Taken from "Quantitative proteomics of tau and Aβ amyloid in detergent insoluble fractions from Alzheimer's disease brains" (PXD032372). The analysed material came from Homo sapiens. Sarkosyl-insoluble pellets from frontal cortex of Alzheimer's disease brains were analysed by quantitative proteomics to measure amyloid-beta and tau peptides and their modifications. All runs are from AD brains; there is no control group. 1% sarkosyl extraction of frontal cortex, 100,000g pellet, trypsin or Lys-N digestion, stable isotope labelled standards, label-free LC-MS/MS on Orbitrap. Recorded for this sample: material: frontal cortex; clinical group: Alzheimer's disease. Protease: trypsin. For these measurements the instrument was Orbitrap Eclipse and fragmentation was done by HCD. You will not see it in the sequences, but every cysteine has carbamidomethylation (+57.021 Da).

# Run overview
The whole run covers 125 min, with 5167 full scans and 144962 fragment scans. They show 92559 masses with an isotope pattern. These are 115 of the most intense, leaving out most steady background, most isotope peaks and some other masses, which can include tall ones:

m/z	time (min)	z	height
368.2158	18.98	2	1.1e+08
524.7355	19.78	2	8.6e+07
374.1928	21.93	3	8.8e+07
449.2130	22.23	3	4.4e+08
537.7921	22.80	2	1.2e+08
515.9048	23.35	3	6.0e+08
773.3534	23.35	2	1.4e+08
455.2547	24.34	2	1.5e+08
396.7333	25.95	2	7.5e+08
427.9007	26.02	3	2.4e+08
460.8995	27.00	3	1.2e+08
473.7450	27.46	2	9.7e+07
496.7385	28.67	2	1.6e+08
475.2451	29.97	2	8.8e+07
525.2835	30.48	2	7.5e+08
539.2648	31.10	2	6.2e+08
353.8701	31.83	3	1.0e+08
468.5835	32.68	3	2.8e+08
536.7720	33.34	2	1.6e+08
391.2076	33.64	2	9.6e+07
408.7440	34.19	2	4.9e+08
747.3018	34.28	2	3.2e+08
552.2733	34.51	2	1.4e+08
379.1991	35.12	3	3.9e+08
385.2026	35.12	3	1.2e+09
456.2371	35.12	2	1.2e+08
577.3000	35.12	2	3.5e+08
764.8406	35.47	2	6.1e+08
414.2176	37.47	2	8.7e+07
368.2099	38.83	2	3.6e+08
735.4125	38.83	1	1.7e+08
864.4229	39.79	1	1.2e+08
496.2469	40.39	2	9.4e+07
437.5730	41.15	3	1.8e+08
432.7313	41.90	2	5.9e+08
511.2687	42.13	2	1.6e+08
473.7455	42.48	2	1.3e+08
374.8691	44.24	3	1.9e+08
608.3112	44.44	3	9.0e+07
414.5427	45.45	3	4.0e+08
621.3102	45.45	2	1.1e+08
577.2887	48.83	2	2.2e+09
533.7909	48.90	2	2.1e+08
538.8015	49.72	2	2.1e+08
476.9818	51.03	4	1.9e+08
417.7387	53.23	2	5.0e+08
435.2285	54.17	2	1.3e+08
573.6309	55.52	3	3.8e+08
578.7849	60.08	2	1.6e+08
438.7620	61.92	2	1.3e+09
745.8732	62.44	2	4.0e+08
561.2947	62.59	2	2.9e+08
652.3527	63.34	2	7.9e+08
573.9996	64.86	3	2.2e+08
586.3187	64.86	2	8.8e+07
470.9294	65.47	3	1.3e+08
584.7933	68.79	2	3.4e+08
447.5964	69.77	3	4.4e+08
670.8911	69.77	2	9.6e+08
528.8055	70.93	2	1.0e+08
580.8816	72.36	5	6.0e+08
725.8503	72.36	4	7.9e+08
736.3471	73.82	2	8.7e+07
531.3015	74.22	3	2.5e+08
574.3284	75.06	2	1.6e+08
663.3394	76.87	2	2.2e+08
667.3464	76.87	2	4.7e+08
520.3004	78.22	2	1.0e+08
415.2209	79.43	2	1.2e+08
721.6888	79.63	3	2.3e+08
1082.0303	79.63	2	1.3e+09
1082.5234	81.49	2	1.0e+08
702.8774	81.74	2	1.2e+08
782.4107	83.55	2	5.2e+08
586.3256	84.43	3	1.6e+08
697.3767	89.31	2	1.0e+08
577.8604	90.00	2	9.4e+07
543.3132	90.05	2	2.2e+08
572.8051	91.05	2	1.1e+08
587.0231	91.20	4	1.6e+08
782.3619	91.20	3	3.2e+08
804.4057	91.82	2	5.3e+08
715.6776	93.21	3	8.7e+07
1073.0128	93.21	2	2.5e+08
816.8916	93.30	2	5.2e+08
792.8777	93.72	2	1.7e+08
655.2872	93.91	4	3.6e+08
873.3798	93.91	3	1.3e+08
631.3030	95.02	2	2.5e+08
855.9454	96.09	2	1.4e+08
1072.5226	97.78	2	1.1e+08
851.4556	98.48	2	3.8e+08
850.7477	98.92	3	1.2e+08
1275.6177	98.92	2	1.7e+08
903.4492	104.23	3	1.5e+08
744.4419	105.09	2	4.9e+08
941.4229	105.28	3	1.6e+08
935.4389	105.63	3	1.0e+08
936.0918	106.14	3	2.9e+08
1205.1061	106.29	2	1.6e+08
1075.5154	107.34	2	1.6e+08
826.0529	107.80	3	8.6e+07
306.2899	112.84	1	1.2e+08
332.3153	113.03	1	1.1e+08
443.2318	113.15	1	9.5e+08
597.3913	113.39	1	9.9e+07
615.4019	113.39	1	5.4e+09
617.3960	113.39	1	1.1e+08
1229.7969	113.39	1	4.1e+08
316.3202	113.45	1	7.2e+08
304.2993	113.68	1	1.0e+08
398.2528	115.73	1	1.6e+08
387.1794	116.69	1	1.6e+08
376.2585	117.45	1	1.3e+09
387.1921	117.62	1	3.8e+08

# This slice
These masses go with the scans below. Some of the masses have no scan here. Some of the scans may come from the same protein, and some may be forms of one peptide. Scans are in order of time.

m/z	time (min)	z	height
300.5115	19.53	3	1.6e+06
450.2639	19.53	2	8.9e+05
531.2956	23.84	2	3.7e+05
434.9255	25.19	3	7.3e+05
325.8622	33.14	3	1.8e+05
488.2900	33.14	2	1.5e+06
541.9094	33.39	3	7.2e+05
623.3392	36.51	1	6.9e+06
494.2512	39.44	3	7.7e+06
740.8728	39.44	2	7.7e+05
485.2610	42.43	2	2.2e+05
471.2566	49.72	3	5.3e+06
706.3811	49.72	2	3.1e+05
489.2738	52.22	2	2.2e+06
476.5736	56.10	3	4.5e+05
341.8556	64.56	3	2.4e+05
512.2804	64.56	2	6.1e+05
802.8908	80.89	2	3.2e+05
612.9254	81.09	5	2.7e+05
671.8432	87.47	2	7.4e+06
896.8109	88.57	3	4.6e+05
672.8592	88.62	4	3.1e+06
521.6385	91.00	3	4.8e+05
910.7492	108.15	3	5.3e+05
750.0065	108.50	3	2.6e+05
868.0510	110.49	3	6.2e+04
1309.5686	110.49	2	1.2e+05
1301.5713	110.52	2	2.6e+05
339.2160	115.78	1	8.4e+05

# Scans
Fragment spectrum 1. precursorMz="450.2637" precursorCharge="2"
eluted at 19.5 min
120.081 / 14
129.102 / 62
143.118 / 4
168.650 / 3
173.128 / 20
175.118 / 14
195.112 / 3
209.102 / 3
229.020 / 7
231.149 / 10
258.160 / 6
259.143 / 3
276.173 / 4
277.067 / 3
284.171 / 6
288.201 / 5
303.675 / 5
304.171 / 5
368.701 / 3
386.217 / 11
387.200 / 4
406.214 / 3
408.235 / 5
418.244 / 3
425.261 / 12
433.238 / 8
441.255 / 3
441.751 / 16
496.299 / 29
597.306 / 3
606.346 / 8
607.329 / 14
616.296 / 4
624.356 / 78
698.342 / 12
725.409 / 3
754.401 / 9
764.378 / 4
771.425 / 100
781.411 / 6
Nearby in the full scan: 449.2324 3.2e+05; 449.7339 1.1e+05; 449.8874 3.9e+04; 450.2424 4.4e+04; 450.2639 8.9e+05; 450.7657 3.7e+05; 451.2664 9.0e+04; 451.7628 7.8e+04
Fragment assignments:
175.118	y1 +R
288.201	y2 +I
425.261	y3 +H
496.299	y4 +A
624.356	y5 +Q
771.425	y6 +F
386.217	y6 2+
276.173	b2 +KF
725.409	b6
408.235	y3-NH3
607.329	y5-NH3
304.171	y5-NH3 2+
754.401	y6-NH3
258.160	b2-H2O
259.143	b2-NH3
387.200	b3-NH3
441.255	precursor-H2O 2+
441.751	precursor-NH3 2+
209.102	int AH
120.081	immonium F
Likeliest peptide: KFQAHIR
Reliability: 99%

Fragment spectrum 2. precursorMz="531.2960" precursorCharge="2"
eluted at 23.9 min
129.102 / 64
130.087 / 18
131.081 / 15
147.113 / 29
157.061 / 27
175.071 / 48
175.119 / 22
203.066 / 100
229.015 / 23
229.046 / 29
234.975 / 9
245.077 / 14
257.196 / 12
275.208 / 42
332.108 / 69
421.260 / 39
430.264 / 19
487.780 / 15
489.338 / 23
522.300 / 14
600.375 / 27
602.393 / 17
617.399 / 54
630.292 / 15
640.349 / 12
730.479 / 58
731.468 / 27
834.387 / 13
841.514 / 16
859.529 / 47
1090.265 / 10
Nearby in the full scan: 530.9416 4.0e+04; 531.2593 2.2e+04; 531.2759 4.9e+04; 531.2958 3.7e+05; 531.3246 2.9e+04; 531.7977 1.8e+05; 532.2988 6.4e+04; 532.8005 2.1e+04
Fragment assignments:
147.113	y1 +K
275.208	y2 +K
489.338	y4 +TI
617.399	y5 +Q
730.479	y6 +L
859.529	y7 +E
430.264	y7 2+
487.780	y8 2+ +D
203.066	b2 +SD
332.108	b3 +E
129.102	y1-H2O
130.087	y1-NH3
257.196	y2-H2O
600.375	y5-NH3
841.514	y7-H2O
421.260	y7-H2O 2+
175.071	a2
245.077	int DE
Likeliest peptide: SDELQTIKK
Reliability: 99%

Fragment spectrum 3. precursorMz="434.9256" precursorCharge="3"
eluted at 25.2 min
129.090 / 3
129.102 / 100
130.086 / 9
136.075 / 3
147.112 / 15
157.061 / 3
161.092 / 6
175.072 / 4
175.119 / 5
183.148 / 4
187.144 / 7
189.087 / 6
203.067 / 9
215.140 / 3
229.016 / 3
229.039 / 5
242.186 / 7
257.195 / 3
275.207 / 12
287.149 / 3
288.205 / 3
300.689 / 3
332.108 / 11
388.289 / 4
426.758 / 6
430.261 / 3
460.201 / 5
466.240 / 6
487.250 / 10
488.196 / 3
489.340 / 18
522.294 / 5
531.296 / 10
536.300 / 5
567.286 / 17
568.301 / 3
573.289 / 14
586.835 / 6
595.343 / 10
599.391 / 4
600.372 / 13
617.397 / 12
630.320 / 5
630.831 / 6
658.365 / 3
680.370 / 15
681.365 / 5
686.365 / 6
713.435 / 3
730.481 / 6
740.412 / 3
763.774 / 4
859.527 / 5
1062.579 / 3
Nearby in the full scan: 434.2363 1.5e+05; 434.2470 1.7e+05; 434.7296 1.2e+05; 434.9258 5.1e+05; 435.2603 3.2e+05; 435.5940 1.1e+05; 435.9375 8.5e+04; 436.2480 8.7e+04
Against scan 2, this peptide measures about 241.18 Da heavier. Recurring here: scan 2's y1, y2, y4, y5, y6, y7 and y7 2+. Moved by the same mass: scan 2's b3 to 573.289 (b5 here).
Fragment assignments:
147.112	y1 +K
275.207	y2 +K
388.289	y3 +I
489.340	y4 +T
617.397	y5 +Q
730.481	y6 +L
859.527	y7 +E
430.261	y7 2+
531.296	y9 2+ +SD
595.343	y10 2+ +K
242.186	b2 +LK
573.289	b5 +SDE
287.149	b5 2+
686.365	b6 +L
129.102	y1-H2O
130.086	y1-NH3
257.195	y2-H2O
599.391	y5-H2O
600.372	y5-NH3
300.689	y5-NH3 2+
522.294	y9-H2O 2+
586.835	y10-NH3 2+
332.108	int SDE
460.201	int KSDE
Likeliest peptide: LKSDELQTIKK
Reliability: 99%

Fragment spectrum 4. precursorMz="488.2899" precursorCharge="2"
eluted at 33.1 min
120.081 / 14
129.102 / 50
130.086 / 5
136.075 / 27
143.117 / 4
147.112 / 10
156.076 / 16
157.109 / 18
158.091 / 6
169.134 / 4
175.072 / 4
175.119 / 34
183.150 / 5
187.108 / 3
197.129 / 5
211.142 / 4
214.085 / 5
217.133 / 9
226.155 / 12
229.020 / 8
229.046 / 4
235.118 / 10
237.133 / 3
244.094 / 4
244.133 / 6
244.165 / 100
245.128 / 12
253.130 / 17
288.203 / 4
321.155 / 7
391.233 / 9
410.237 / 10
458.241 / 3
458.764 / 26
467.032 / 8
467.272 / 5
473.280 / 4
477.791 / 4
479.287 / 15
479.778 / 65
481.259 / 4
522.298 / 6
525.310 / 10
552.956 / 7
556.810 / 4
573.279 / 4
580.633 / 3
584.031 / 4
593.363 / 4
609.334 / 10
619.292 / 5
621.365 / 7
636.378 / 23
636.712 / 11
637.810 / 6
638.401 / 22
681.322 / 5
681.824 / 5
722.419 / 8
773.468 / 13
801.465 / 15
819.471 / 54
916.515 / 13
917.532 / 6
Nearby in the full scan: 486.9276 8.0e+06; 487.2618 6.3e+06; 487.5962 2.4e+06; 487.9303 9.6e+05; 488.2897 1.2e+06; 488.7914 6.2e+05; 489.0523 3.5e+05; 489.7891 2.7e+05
Fragment assignments:
175.119	y1 +R
522.298	y4 +ALY
609.334	y5 +S
722.419	y6 +L
819.471	y7 +P
410.237	y7 2+
525.310	b5
638.401	b6 +L
801.465	b7 +Y
157.109	y1-H2O
158.091	y1-NH3
321.155	y2-NH3
237.133	b2-NH3
621.365	b6-NH3
773.468	a7
479.287	precursor-H2O 2+
479.778	precursor-NH3 2+
136.075	immonium Y
Likeliest peptide: RPLSALYR
Reliability: 99%

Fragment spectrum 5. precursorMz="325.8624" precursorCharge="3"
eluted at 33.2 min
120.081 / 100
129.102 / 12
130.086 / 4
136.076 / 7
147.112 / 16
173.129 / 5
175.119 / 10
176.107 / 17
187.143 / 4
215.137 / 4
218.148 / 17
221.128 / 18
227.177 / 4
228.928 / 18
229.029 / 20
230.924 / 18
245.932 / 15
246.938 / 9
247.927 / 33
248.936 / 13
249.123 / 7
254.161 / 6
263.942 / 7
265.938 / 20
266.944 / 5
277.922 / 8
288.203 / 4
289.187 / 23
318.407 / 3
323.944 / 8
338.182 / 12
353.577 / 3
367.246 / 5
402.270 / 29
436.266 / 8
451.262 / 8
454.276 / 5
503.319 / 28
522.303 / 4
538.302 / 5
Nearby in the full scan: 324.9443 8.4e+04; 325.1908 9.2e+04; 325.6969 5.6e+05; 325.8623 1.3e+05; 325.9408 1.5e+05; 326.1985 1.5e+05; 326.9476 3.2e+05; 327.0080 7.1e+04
Fragment assignments:
175.119	y1 +R
338.182	y2 +Y
451.262	y3 +L
522.303	y4 +A
254.161	b2 +RP
367.246	b3 +L
454.276	b4 +S
436.266	b4-H2O
136.076	immonium Y
Likeliest peptide: RPLSALYR
Reliability: 90%

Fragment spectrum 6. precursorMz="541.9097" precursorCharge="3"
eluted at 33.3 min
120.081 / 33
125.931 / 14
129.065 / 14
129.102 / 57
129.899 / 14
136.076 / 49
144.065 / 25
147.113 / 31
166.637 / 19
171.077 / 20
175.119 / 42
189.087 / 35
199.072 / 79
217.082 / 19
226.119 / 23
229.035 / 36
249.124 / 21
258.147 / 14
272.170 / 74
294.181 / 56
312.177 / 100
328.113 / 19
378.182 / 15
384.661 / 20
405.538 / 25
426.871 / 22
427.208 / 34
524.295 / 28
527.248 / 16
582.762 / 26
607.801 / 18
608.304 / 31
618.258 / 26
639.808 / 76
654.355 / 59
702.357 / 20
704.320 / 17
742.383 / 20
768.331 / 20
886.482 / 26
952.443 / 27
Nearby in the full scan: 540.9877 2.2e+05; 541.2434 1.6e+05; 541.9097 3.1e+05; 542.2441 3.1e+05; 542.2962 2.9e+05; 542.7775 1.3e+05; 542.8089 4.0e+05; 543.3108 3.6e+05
Fragment assignments:
175.119	y1 +R
312.177	y2 +H
427.208	y3 +D
768.331	y6 +HGM(ox)
384.661	y6 2+
952.443	y8 +AL
527.248	y9 2+ +T
639.808	y11 2+ +PQ
426.871	y11 3+
704.320	y12 2+ +E
217.082	b2 +DT
582.762	y10-NH3 2+
607.801	y11-CH4SO 2+
199.072	b2-H2O
328.113	b3-H2O
189.087	a2
226.119	int PQ
Likeliest peptide: DTEPQTALHGM(ox)DHR
Reliability: 99%

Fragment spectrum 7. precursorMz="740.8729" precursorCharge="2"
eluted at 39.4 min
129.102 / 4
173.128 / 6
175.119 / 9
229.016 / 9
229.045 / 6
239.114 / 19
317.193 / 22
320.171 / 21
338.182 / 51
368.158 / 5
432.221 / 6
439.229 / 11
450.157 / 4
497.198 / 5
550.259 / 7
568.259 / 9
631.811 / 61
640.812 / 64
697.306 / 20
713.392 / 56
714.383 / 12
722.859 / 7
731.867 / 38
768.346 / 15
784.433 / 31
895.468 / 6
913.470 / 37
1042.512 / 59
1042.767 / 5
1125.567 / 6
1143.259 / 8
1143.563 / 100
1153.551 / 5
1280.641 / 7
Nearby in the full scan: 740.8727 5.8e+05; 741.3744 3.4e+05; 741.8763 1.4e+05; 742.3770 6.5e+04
Fragment assignments:
175.119	y1 +R
317.193	y3 +AA
432.221	y4 +D
713.392	y7 +PAL
784.433	y8 +A
913.470	y9 +E
1042.512	y10 +E
1143.563	y11 +T
1280.641	y12 +H
640.812	y12 2+
338.182	b3 +SLH
439.229	b4 +T
697.306	b6 +EE
768.346	b7 +A
895.468	y9-H2O
1125.567	y11-H2O
631.811	y12-H2O 2+
320.171	b3-H2O
550.259	b5-H2O
173.128	a2
731.867	precursor-H2O 2+
239.114	int HT
368.158	int HTE
497.198	int HTEE
Likeliest peptide: SLHTEEAPALDAAR
Reliability: 99%

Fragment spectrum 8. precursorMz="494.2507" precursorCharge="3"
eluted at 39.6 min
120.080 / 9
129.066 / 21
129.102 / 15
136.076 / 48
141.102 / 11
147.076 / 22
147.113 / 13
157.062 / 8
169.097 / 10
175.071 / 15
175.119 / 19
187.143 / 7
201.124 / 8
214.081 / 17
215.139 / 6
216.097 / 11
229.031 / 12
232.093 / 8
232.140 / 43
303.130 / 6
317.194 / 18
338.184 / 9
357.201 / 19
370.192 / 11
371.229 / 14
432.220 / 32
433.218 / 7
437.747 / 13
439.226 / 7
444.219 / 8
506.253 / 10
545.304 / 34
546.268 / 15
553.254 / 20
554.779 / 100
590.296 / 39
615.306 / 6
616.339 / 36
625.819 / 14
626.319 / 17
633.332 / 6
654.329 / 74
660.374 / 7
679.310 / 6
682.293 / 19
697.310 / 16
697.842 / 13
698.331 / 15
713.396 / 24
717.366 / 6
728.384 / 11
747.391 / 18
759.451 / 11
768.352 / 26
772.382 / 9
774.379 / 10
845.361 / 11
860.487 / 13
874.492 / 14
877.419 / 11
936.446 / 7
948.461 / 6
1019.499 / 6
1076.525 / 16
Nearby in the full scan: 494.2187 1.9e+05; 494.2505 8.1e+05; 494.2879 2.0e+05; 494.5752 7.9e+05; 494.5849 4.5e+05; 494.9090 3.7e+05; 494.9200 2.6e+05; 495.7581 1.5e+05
Same neutral mass as scan 7, in a different charge state and at about the same time. Recurring here: that scan's b3, b4, b6, b7, y1, y3, y4 and y7.
Fragment assignments:
175.119	y1 +R
317.194	y3 +AA
432.220	y4 +D
545.304	y5 +L
616.339	y6 +A
713.396	y7 +P
357.201	y7 2+
201.124	b2 +SL
338.184	b3 +H
439.226	b4 +T
697.310	b6 +EE
768.352	b7 +A
936.446	b9 +PA
679.310	b6-H2O
Likeliest peptide: SLHTEEAPALDAAR
Reliability: 99%

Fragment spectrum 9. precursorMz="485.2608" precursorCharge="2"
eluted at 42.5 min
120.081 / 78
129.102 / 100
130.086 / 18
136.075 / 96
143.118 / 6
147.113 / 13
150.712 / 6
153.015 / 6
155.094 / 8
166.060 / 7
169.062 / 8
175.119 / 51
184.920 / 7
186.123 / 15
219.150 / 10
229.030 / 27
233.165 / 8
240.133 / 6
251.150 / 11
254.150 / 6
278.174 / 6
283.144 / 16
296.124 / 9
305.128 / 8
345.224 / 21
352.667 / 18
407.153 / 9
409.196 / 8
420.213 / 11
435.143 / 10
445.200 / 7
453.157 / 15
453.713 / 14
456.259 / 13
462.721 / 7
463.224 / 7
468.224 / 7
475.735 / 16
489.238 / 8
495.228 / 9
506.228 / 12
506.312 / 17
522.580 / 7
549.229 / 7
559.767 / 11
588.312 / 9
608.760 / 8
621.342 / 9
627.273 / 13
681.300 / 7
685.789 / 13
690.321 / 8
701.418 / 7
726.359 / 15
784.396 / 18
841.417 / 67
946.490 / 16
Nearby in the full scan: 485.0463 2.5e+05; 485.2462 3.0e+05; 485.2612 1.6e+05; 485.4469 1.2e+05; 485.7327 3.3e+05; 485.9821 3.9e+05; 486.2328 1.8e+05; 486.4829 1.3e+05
Fragment assignments:
175.119	y1 +R
506.312	y4 +LAF
784.396	y6 +YD
841.417	y7 +G
186.123	b2 +KG
120.081	immonium F
136.075	immonium Y
Likeliest peptide: KGYDLAFR
Reliability: 98%

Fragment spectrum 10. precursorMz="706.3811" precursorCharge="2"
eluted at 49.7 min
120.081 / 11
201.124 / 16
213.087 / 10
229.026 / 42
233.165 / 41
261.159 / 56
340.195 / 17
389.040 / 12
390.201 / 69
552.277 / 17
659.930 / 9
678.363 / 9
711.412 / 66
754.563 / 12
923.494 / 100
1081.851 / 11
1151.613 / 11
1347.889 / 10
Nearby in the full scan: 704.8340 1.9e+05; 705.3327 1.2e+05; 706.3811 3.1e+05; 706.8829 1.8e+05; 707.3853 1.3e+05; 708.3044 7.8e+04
Fragment assignments:
711.412	y6
923.494	y8 +PD
261.159	b2 +LF
390.201	b3 +E
233.165	a2
213.087	int PD
340.195	int PNK
552.277	int PDPNK
120.081	immonium F
Likeliest peptide: LFEVPDPNKPQK
Reliability: 90%

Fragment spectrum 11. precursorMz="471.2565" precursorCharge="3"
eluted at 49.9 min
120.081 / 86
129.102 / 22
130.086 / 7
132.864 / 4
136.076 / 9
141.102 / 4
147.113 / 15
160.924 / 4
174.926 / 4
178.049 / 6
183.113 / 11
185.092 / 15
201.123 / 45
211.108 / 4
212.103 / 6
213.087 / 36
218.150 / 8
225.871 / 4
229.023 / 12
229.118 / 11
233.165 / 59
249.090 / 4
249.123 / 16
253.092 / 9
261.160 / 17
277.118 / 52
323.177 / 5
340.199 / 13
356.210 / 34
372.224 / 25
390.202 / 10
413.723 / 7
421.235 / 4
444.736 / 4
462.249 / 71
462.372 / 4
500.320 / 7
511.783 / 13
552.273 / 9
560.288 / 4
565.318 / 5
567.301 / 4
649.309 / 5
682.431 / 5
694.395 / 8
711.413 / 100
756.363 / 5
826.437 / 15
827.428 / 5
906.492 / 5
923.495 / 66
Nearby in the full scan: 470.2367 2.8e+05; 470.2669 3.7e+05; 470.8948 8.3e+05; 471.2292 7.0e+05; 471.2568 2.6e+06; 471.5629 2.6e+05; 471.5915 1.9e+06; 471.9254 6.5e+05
The same neutral mass as scan 10, at another charge and at about the same time. The peaks in common include scan 10's b2, b3, y6 and y8.
Fragment assignments:
147.113	y1 +K
372.224	y3 +PQ
500.320	y4 +K
711.413	y6 +PN
356.210	y6 2+
826.437	y7 +D
413.723	y7 2+
923.495	y8 +P
462.249	y8 2+
511.783	y9 2+ +V
261.160	b2 +LF
390.202	b3 +E
129.102	y1-H2O
130.086	y1-NH3
694.395	y6-NH3
567.301	y10-H2O 2+
560.288	b10-H2O 2+
233.165	a2
185.092	int PD-CO
201.123	int EV-CO
211.108	int EV-H2O
212.103	int PN
213.087	int PD
229.118	int EV
249.123	int FE-CO
277.118	int FE
340.199	int PNK
552.273	int PDPNK
120.081	immonium F
Likeliest peptide: LFEVPDPNKPQK
Reliability: 99%

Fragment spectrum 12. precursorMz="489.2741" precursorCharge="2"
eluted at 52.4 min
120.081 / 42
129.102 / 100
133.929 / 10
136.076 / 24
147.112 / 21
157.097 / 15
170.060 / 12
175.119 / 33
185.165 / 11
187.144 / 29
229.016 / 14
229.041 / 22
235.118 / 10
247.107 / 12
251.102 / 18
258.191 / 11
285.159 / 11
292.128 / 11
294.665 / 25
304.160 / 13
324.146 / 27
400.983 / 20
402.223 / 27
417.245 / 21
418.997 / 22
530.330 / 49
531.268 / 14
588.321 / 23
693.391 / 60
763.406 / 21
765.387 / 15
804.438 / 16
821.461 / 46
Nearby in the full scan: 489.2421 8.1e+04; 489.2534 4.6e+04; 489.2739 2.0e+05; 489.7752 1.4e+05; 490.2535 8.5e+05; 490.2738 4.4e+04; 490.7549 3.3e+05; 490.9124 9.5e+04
Fragment assignments:
175.119	y1 +R
304.160	y2 +E
417.245	y3 +I
530.330	y4 +L
693.391	y5 +Y
821.461	y6 +Q
157.097	b2 +GV
285.159	b3 +Q
804.438	y6-NH3
402.223	y6-H2O 2+
129.102	a2
292.128	int QY
136.076	immonium Y
Likeliest peptide: GVQYLIER
Reliability: 99%

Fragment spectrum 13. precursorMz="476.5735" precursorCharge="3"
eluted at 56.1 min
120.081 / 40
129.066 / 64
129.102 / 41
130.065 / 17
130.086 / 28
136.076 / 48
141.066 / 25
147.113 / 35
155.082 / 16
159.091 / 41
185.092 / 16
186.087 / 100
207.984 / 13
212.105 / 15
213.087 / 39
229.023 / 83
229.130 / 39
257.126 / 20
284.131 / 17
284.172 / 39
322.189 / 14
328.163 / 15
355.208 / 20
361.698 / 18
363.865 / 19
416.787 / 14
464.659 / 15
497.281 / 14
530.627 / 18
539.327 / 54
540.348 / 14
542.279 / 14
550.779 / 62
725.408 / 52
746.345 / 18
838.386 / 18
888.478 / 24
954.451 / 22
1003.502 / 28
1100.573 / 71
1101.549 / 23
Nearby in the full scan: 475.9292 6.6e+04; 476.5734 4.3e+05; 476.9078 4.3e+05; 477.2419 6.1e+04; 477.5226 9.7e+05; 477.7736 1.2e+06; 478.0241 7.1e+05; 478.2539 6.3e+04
Fragment assignments:
147.113	y1 +K
284.172	y2 +H
355.208	y3 +A
539.327	y5 +AL
725.408	y6 +W
888.478	y7 +Y
1003.502	y8 +D
550.779	y9 2+ +P
129.066	b2 +AG
186.087	b3 +G
257.126	b4 +A
328.163	b5 +A
129.102	y1-H2O
130.086	y1-NH3
229.130	a4
185.092	int PD-CO
213.087	int PD
322.189	int LAH
136.076	immonium Y
159.091	immonium W
Likeliest peptide: AGGAAPDYWALAHK
Reliability: 99%

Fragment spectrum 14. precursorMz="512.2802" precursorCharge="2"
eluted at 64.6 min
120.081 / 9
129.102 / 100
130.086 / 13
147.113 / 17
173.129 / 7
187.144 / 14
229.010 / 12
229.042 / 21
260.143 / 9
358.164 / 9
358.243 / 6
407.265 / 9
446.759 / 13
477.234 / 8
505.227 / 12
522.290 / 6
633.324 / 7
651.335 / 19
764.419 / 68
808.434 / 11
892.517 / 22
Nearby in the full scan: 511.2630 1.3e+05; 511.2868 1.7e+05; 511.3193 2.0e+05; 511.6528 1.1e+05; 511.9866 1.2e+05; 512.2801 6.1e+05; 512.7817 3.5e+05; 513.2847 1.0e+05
Fragment assignments:
147.113	y1 +K
407.265	y3 +FI
522.290	y4 +D
651.335	y5 +E
764.419	y6 +L
892.517	y7 +K
446.759	y7 2+
260.143	b2 +MK
129.102	y1-H2O
130.086	y1-NH3
633.324	y5-H2O
358.164	int LED
505.227	int LEDF
120.081	immonium F
Likeliest peptide: MKLEDFIK
Reliability: 99%

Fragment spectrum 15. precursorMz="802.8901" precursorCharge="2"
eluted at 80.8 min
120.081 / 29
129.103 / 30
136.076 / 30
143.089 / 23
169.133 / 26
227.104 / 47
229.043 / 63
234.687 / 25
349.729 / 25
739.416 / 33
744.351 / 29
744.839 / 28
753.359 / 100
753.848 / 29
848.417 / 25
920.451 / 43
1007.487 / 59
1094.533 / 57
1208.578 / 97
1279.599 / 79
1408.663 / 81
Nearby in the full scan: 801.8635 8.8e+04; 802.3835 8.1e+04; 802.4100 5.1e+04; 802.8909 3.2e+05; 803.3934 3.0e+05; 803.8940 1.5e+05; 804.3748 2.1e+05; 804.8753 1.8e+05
Fragment assignments:
920.451	y7
1007.487	y8 +S
1094.533	y9 +S
1208.578	y10 +N
1279.599	y11 +A
1408.663	y12 +E
753.359	y13 2+ +P
744.351	y13-H2O 2+
744.839	y13-NH3 2+
169.133	a2
227.104	int PE
Likeliest peptide: VPEANSSWMDTVIR
Reliability: 99%

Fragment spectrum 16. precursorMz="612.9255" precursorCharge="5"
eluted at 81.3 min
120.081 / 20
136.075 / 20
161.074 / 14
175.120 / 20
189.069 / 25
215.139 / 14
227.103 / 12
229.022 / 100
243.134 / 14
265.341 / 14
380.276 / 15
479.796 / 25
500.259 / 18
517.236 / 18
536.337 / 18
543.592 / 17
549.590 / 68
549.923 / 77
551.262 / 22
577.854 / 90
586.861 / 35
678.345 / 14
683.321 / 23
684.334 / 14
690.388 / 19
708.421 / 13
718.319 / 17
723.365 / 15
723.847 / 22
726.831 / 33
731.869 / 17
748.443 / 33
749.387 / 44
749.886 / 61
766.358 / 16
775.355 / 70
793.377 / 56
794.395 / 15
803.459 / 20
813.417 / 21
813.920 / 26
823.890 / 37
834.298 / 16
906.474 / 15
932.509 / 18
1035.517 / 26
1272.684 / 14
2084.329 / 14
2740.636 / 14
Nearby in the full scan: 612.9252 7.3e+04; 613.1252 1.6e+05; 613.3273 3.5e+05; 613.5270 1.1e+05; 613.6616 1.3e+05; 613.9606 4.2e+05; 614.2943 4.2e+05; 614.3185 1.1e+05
Fragment assignments:
175.120	y1 +R
683.321	y12 2+
726.831	y13 2+ +S
775.355	y14 2+ +P
517.236	y14 3+
823.890	y15 2+ +P
549.590	y15 3+
748.443	b6
479.796	b8 2+ +PL
536.337	b9 2+ +L
586.861	b10 2+ +T
718.319	y13-NH3 2+
766.358	y14-H2O 2+
577.854	b10-H2O 2+
549.923	y15 3+ 13C
Likeliest peptide: LRVEHLPLLTIEPPSDSSVDLSDRSER
Reliability: 90%

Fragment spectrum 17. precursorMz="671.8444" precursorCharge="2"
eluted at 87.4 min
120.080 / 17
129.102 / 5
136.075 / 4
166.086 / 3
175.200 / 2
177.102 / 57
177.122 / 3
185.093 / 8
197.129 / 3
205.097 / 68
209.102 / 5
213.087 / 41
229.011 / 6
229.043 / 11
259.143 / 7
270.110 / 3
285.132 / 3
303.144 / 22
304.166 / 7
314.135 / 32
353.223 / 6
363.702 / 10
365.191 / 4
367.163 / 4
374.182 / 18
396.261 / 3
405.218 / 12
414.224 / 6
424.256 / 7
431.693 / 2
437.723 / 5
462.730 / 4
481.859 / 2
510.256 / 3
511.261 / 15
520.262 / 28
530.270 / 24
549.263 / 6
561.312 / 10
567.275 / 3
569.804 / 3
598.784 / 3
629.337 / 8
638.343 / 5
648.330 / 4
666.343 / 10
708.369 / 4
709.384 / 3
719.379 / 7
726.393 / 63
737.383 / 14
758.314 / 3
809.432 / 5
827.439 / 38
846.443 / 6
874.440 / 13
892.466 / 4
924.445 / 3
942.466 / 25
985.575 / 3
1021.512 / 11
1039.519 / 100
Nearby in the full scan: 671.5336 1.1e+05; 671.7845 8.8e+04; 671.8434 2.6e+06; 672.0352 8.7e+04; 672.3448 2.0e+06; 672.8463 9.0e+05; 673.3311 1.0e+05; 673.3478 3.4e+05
Fragment assignments:
166.086	y1 +F
303.144	y2 +H
374.182	y3 +A
530.270	y5 +GV
629.337	y6 +V
726.393	y7 +P
363.702	y7 2+
827.439	y8 +T
414.224	y8 2+
942.466	y9 +D
1039.519	y10 +P
520.262	y10 2+
569.804	y11 2+ +V
205.097	b2 +GF
304.166	b3 +V
285.132	y2-H2O
809.432	y8-H2O
405.218	y8-H2O 2+
924.445	y9-H2O
462.730	y9-H2O 2+
1021.512	y10-H2O
511.261	y10-H2O 2+
177.102	a2
185.093	int PD-CO
197.129	int VP
209.102	int AH
213.087	int PD
314.135	int PDT
365.191	int GVAH
424.256	int PVGVA
510.256	int PDTPV
561.312	int PVGVAH
567.275	int PDTPVG
120.080	immonium F
Likeliest peptide: GFVPDTPVGVAHF
Reliability: 99%

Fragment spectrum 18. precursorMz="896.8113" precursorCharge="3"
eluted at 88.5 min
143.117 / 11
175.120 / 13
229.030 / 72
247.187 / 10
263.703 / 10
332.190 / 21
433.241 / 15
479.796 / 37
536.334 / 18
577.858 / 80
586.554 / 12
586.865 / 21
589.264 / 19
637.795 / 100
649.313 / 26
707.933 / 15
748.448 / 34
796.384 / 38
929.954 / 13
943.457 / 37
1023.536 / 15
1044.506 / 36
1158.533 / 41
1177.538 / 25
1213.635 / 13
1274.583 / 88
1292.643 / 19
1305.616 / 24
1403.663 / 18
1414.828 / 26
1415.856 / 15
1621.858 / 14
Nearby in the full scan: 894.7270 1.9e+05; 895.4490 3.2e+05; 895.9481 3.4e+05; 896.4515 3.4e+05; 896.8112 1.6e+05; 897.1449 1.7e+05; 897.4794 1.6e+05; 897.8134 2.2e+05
Relative to scan 16, this peptide measures about 372.18 Da lighter. Shared peaks include scan 16's b6, b8 2+, b9 2+, b10 2+ and y1. Moved by the same mass, divided by the ion's charge: scan 16's y14 2+ to 589.264 (y11 2+ here), y15 2+ to 637.795 (y12 2+ here).
Fragment assignments:
175.120	y1 +R
1177.538	y11
589.264	y11 2+
1274.583	y12 +P
637.795	y12 2+
748.448	b6
479.796	b8 2+ +PL
536.334	b9 2+ +L
586.865	b10 2+ +T
1414.828	b12 +IE
707.933	b12 2+
577.858	b10-H2O 2+
Likeliest peptide: LRVEHLPLLTIEPPSDSSVDLSDR
Reliability: 90%

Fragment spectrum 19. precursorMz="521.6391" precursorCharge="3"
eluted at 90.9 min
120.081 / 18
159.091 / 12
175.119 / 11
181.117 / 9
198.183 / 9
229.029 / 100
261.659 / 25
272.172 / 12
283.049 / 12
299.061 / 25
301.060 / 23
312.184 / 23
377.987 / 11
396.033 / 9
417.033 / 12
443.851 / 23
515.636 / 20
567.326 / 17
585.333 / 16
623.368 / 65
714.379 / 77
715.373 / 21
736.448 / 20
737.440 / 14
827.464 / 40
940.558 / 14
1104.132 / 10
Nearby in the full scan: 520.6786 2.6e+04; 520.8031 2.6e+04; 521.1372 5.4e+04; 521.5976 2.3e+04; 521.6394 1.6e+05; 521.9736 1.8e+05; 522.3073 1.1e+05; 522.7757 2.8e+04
Fragment assignments:
175.119	y1 +R
272.172	y2 +P
261.659	y4 2+ +HI
623.368	y5 +T
312.184	y5 2+
736.448	y6 +L
585.333	b5
714.379	b6 +E
827.464	b7 +L
940.558	b8 +L
567.326	b5-H2O
515.636	precursor-H2O 3+
Likeliest peptide: RLDLSELLTHIPR
Reliability: 99%

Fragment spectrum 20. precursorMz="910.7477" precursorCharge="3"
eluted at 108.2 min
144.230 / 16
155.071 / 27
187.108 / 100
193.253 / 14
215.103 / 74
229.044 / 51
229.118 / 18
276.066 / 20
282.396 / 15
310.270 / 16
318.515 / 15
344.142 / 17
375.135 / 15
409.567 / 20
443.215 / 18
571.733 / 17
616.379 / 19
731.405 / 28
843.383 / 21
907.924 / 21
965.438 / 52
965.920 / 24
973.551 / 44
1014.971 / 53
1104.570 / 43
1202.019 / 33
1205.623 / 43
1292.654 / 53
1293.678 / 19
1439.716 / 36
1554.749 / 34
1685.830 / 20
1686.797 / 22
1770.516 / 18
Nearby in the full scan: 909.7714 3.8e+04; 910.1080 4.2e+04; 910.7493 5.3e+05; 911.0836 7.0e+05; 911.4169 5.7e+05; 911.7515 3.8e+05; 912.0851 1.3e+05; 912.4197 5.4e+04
Fragment assignments:
616.379	y5
731.405	y6 +D
973.551	y8 +EL
1104.570	y9 +M
1205.623	y10 +T
1292.654	y11 +S
1439.716	y12 +F
1554.749	y13 +D
843.383	y14 2+ +M
907.924	y15 2+ +E
965.438	y16 2+ +D
1014.971	y17 2+ +V
1202.019	y20 2+ +DCV
215.103	b2 +DV
443.215	b4 +LD
187.108	a2
229.118	int LD
276.066	int DC
375.135	int DCV
Likeliest peptide: DVLDCVVDEMDFSTMELDEALRK
Reliability: 99%

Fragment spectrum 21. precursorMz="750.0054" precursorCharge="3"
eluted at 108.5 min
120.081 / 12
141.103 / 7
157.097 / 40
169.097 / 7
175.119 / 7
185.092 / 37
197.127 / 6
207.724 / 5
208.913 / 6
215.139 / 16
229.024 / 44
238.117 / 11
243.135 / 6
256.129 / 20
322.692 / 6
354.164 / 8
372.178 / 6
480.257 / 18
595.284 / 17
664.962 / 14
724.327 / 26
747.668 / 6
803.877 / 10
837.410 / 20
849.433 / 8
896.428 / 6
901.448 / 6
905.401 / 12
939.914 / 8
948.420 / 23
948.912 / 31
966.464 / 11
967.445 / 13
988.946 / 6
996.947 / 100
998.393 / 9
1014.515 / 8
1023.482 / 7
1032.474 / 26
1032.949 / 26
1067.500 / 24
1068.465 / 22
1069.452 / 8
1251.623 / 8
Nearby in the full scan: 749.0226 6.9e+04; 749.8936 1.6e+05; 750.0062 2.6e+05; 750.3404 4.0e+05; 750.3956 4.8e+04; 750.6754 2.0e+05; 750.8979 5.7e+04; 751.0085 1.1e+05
Fragment assignments:
175.119	y1 +R
480.257	y4 +AFS
595.284	y5 +D
724.327	y6 +E
837.410	y7 +L
1067.500	y9 +TE
1251.623	y11 +AI
803.877	y14 2+ +FAD(na)
948.420	y17 2+ +SSD
996.947	y18 2+ +P
664.962	y18 3+
185.092	b2 +SP
256.129	b3 +A
238.117	b3-H2O
157.097	a2
141.103	int PA-CO
169.097	int PA
197.127	int IT-H2O
215.139	int IT
243.135	int EL
354.164	int ELE-H2O
372.178	int ELE
120.081	immonium F
Likeliest peptide: SPAPSSDFADAITELEDAFSR with a sodium ion in place of a proton (+21.982 Da) (unlocalised)
Reliability: 90%

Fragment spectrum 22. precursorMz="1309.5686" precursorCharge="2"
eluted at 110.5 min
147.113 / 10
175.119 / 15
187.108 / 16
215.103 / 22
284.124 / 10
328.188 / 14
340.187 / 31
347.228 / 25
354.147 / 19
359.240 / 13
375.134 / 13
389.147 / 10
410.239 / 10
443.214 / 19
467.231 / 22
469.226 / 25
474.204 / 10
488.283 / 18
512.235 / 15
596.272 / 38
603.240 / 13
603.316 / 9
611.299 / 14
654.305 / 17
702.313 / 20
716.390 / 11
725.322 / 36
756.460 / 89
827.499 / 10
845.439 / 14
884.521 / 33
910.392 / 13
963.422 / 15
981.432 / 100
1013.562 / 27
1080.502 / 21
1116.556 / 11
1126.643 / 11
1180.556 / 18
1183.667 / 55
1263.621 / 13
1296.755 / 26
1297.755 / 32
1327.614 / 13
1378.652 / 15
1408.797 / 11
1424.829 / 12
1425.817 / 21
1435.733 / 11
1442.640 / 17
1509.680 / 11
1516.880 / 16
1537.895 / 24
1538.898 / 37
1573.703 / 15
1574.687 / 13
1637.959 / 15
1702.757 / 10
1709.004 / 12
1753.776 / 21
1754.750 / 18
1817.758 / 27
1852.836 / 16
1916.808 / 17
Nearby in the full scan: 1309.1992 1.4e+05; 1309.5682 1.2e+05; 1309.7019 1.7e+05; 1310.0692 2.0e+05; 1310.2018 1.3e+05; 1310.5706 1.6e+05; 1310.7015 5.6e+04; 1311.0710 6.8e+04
Against scan 20, the neutral mass is about 112.10 Da lighter. Recurring here: that scan's b2 and b4. Moved by the same mass: scan 20's y11 to 1180.556 (y10 here), y12 to 1327.614 (y11 here), y13 to 1442.640 (y12 here).
Fragment assignments:
175.119	y1 +R
359.240	y3 +AL
488.283	y4 +E
603.316	y5 +D
716.390	y6 +L
845.439	y7 +E
1180.556	y10 +STM(ox)
1327.614	y11 +F
1442.640	y12 +D
1573.703	y13 +M
1702.757	y14 +E
1817.758	y15 +D
1916.808	y16 +V
215.103	b2 +DV
328.188	b3 +L
443.214	b4 +D
603.240	b5 +C
702.313	b6 +V
1116.556	y10-CH4SO
1263.621	y11-CH4SO
1378.652	y12-CH4SO
1852.836	y16-CH4SO
187.108	a2
375.134	int DCV
389.147	int LDC
474.204	int DCVV
Likeliest peptide: DVLDCVVDEMDFSTM(ox)ELDEALR
Reliability: 99%

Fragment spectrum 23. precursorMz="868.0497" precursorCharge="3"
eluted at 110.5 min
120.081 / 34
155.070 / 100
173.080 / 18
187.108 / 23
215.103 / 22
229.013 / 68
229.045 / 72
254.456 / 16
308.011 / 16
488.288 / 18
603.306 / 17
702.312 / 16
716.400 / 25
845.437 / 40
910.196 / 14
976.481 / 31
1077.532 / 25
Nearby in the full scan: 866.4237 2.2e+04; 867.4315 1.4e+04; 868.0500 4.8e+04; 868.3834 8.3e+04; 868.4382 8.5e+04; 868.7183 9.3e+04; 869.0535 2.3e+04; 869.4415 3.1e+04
Against scan 22, the neutral mass is about 16.00 Da lighter. Shared peaks include that scan's b2, b6, y4, y5, y6 and y7.
Fragment assignments:
488.288	y4
603.306	y5 +D
716.400	y6 +L
845.437	y7 +E
976.481	y8 +M
1077.532	y9 +T
215.103	b2 +DV
702.312	b6
187.108	a2
120.081	immonium F
Likeliest peptide: DVLDCVVDEMDFSTMELDEALR
Reliability: 90%

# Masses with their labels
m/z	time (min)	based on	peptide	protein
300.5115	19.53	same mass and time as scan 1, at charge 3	KFQAHIR	IQSEC1 (or a close relative)
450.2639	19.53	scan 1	KFQAHIR	IQSEC1 (or a close relative)
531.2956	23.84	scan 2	SDELQTIKK	RALYL
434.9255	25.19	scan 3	LKSDELQTIKK	RALYL
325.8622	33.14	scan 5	RPLSALYR	RALYL
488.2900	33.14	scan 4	RPLSALYR	RALYL
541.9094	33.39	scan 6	DTEPQTALHGM(ox)DHR	IQSEC1
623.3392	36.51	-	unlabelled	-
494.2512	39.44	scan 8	SLHTEEAPALDAAR	IQSEC1
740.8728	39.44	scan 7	SLHTEEAPALDAAR	IQSEC1
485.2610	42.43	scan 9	KGYDLAFR	HECA
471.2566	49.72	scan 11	LFEVPDPNKPQK	IQSEC1
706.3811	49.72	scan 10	LFEVPDPNKPQK	IQSEC1
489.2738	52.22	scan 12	GVQYLIER	IQSEC1
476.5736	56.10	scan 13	AGGAAPDYWALAHK	IQSEC1
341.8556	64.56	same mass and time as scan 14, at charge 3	MKLEDFIK	IQSEC1
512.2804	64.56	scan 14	MKLEDFIK	IQSEC1
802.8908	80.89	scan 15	VPEANSSWMDTVIR	DLAT
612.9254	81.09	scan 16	LRVEHLPLLTIEPPSDSSVDLSDRSER	IQSEC1
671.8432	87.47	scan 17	GFVPDTPVGVAHF	IQSEC1
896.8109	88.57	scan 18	LRVEHLPLLTIEPPSDSSVDLSDR	IQSEC1
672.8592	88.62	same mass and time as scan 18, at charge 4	LRVEHLPLLTIEPPSDSSVDLSDR	IQSEC1
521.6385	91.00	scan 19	RLDLSELLTHIPR	HECA
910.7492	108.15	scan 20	DVLDCVVDEMDFSTMELDEALRK	IQSEC1
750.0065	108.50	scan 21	SPAPSSDFADAITELEDAFSR plus a sodium ion in place of a proton (+21.982 Da), site not determined	IQSEC1
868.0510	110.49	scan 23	DVLDCVVDEMDFSTMELDEALR	IQSEC1
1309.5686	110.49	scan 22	DVLDCVVDEMDFSTM(ox)ELDEALR	IQSEC1
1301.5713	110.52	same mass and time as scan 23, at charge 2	DVLDCVVDEMDFSTMELDEALR	IQSEC1
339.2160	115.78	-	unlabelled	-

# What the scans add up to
- Scans 1, 6, 7, 8, 10, 11, 12, 13, 14, 16, 17, 18, 20, 21, 22 and 23: 13 peptides of IQ motif and SEC7 domain-containing protein 1 (IQSEC1, Q6DN90). These scans cover residues 225-245, 262-275, 278-291, 336-349, 372-398, 542-562, 588-616, 677-684 and 759-770 of its 963 residues. 1 of the peptides could also come from a close relative.
- Scans 2, 3, 4 and 5: 3 peptides of RNA-binding Raly-like protein (RALYL, Q86SE5). These scans cover residues 104-111 and 191-201 of its 291 residues.
- Scans 9 and 19: 2 peptides of Headcase protein homolog (HECA, Q9UBI9). These scans cover residues 167-174 and 346-358 of its 543 residues.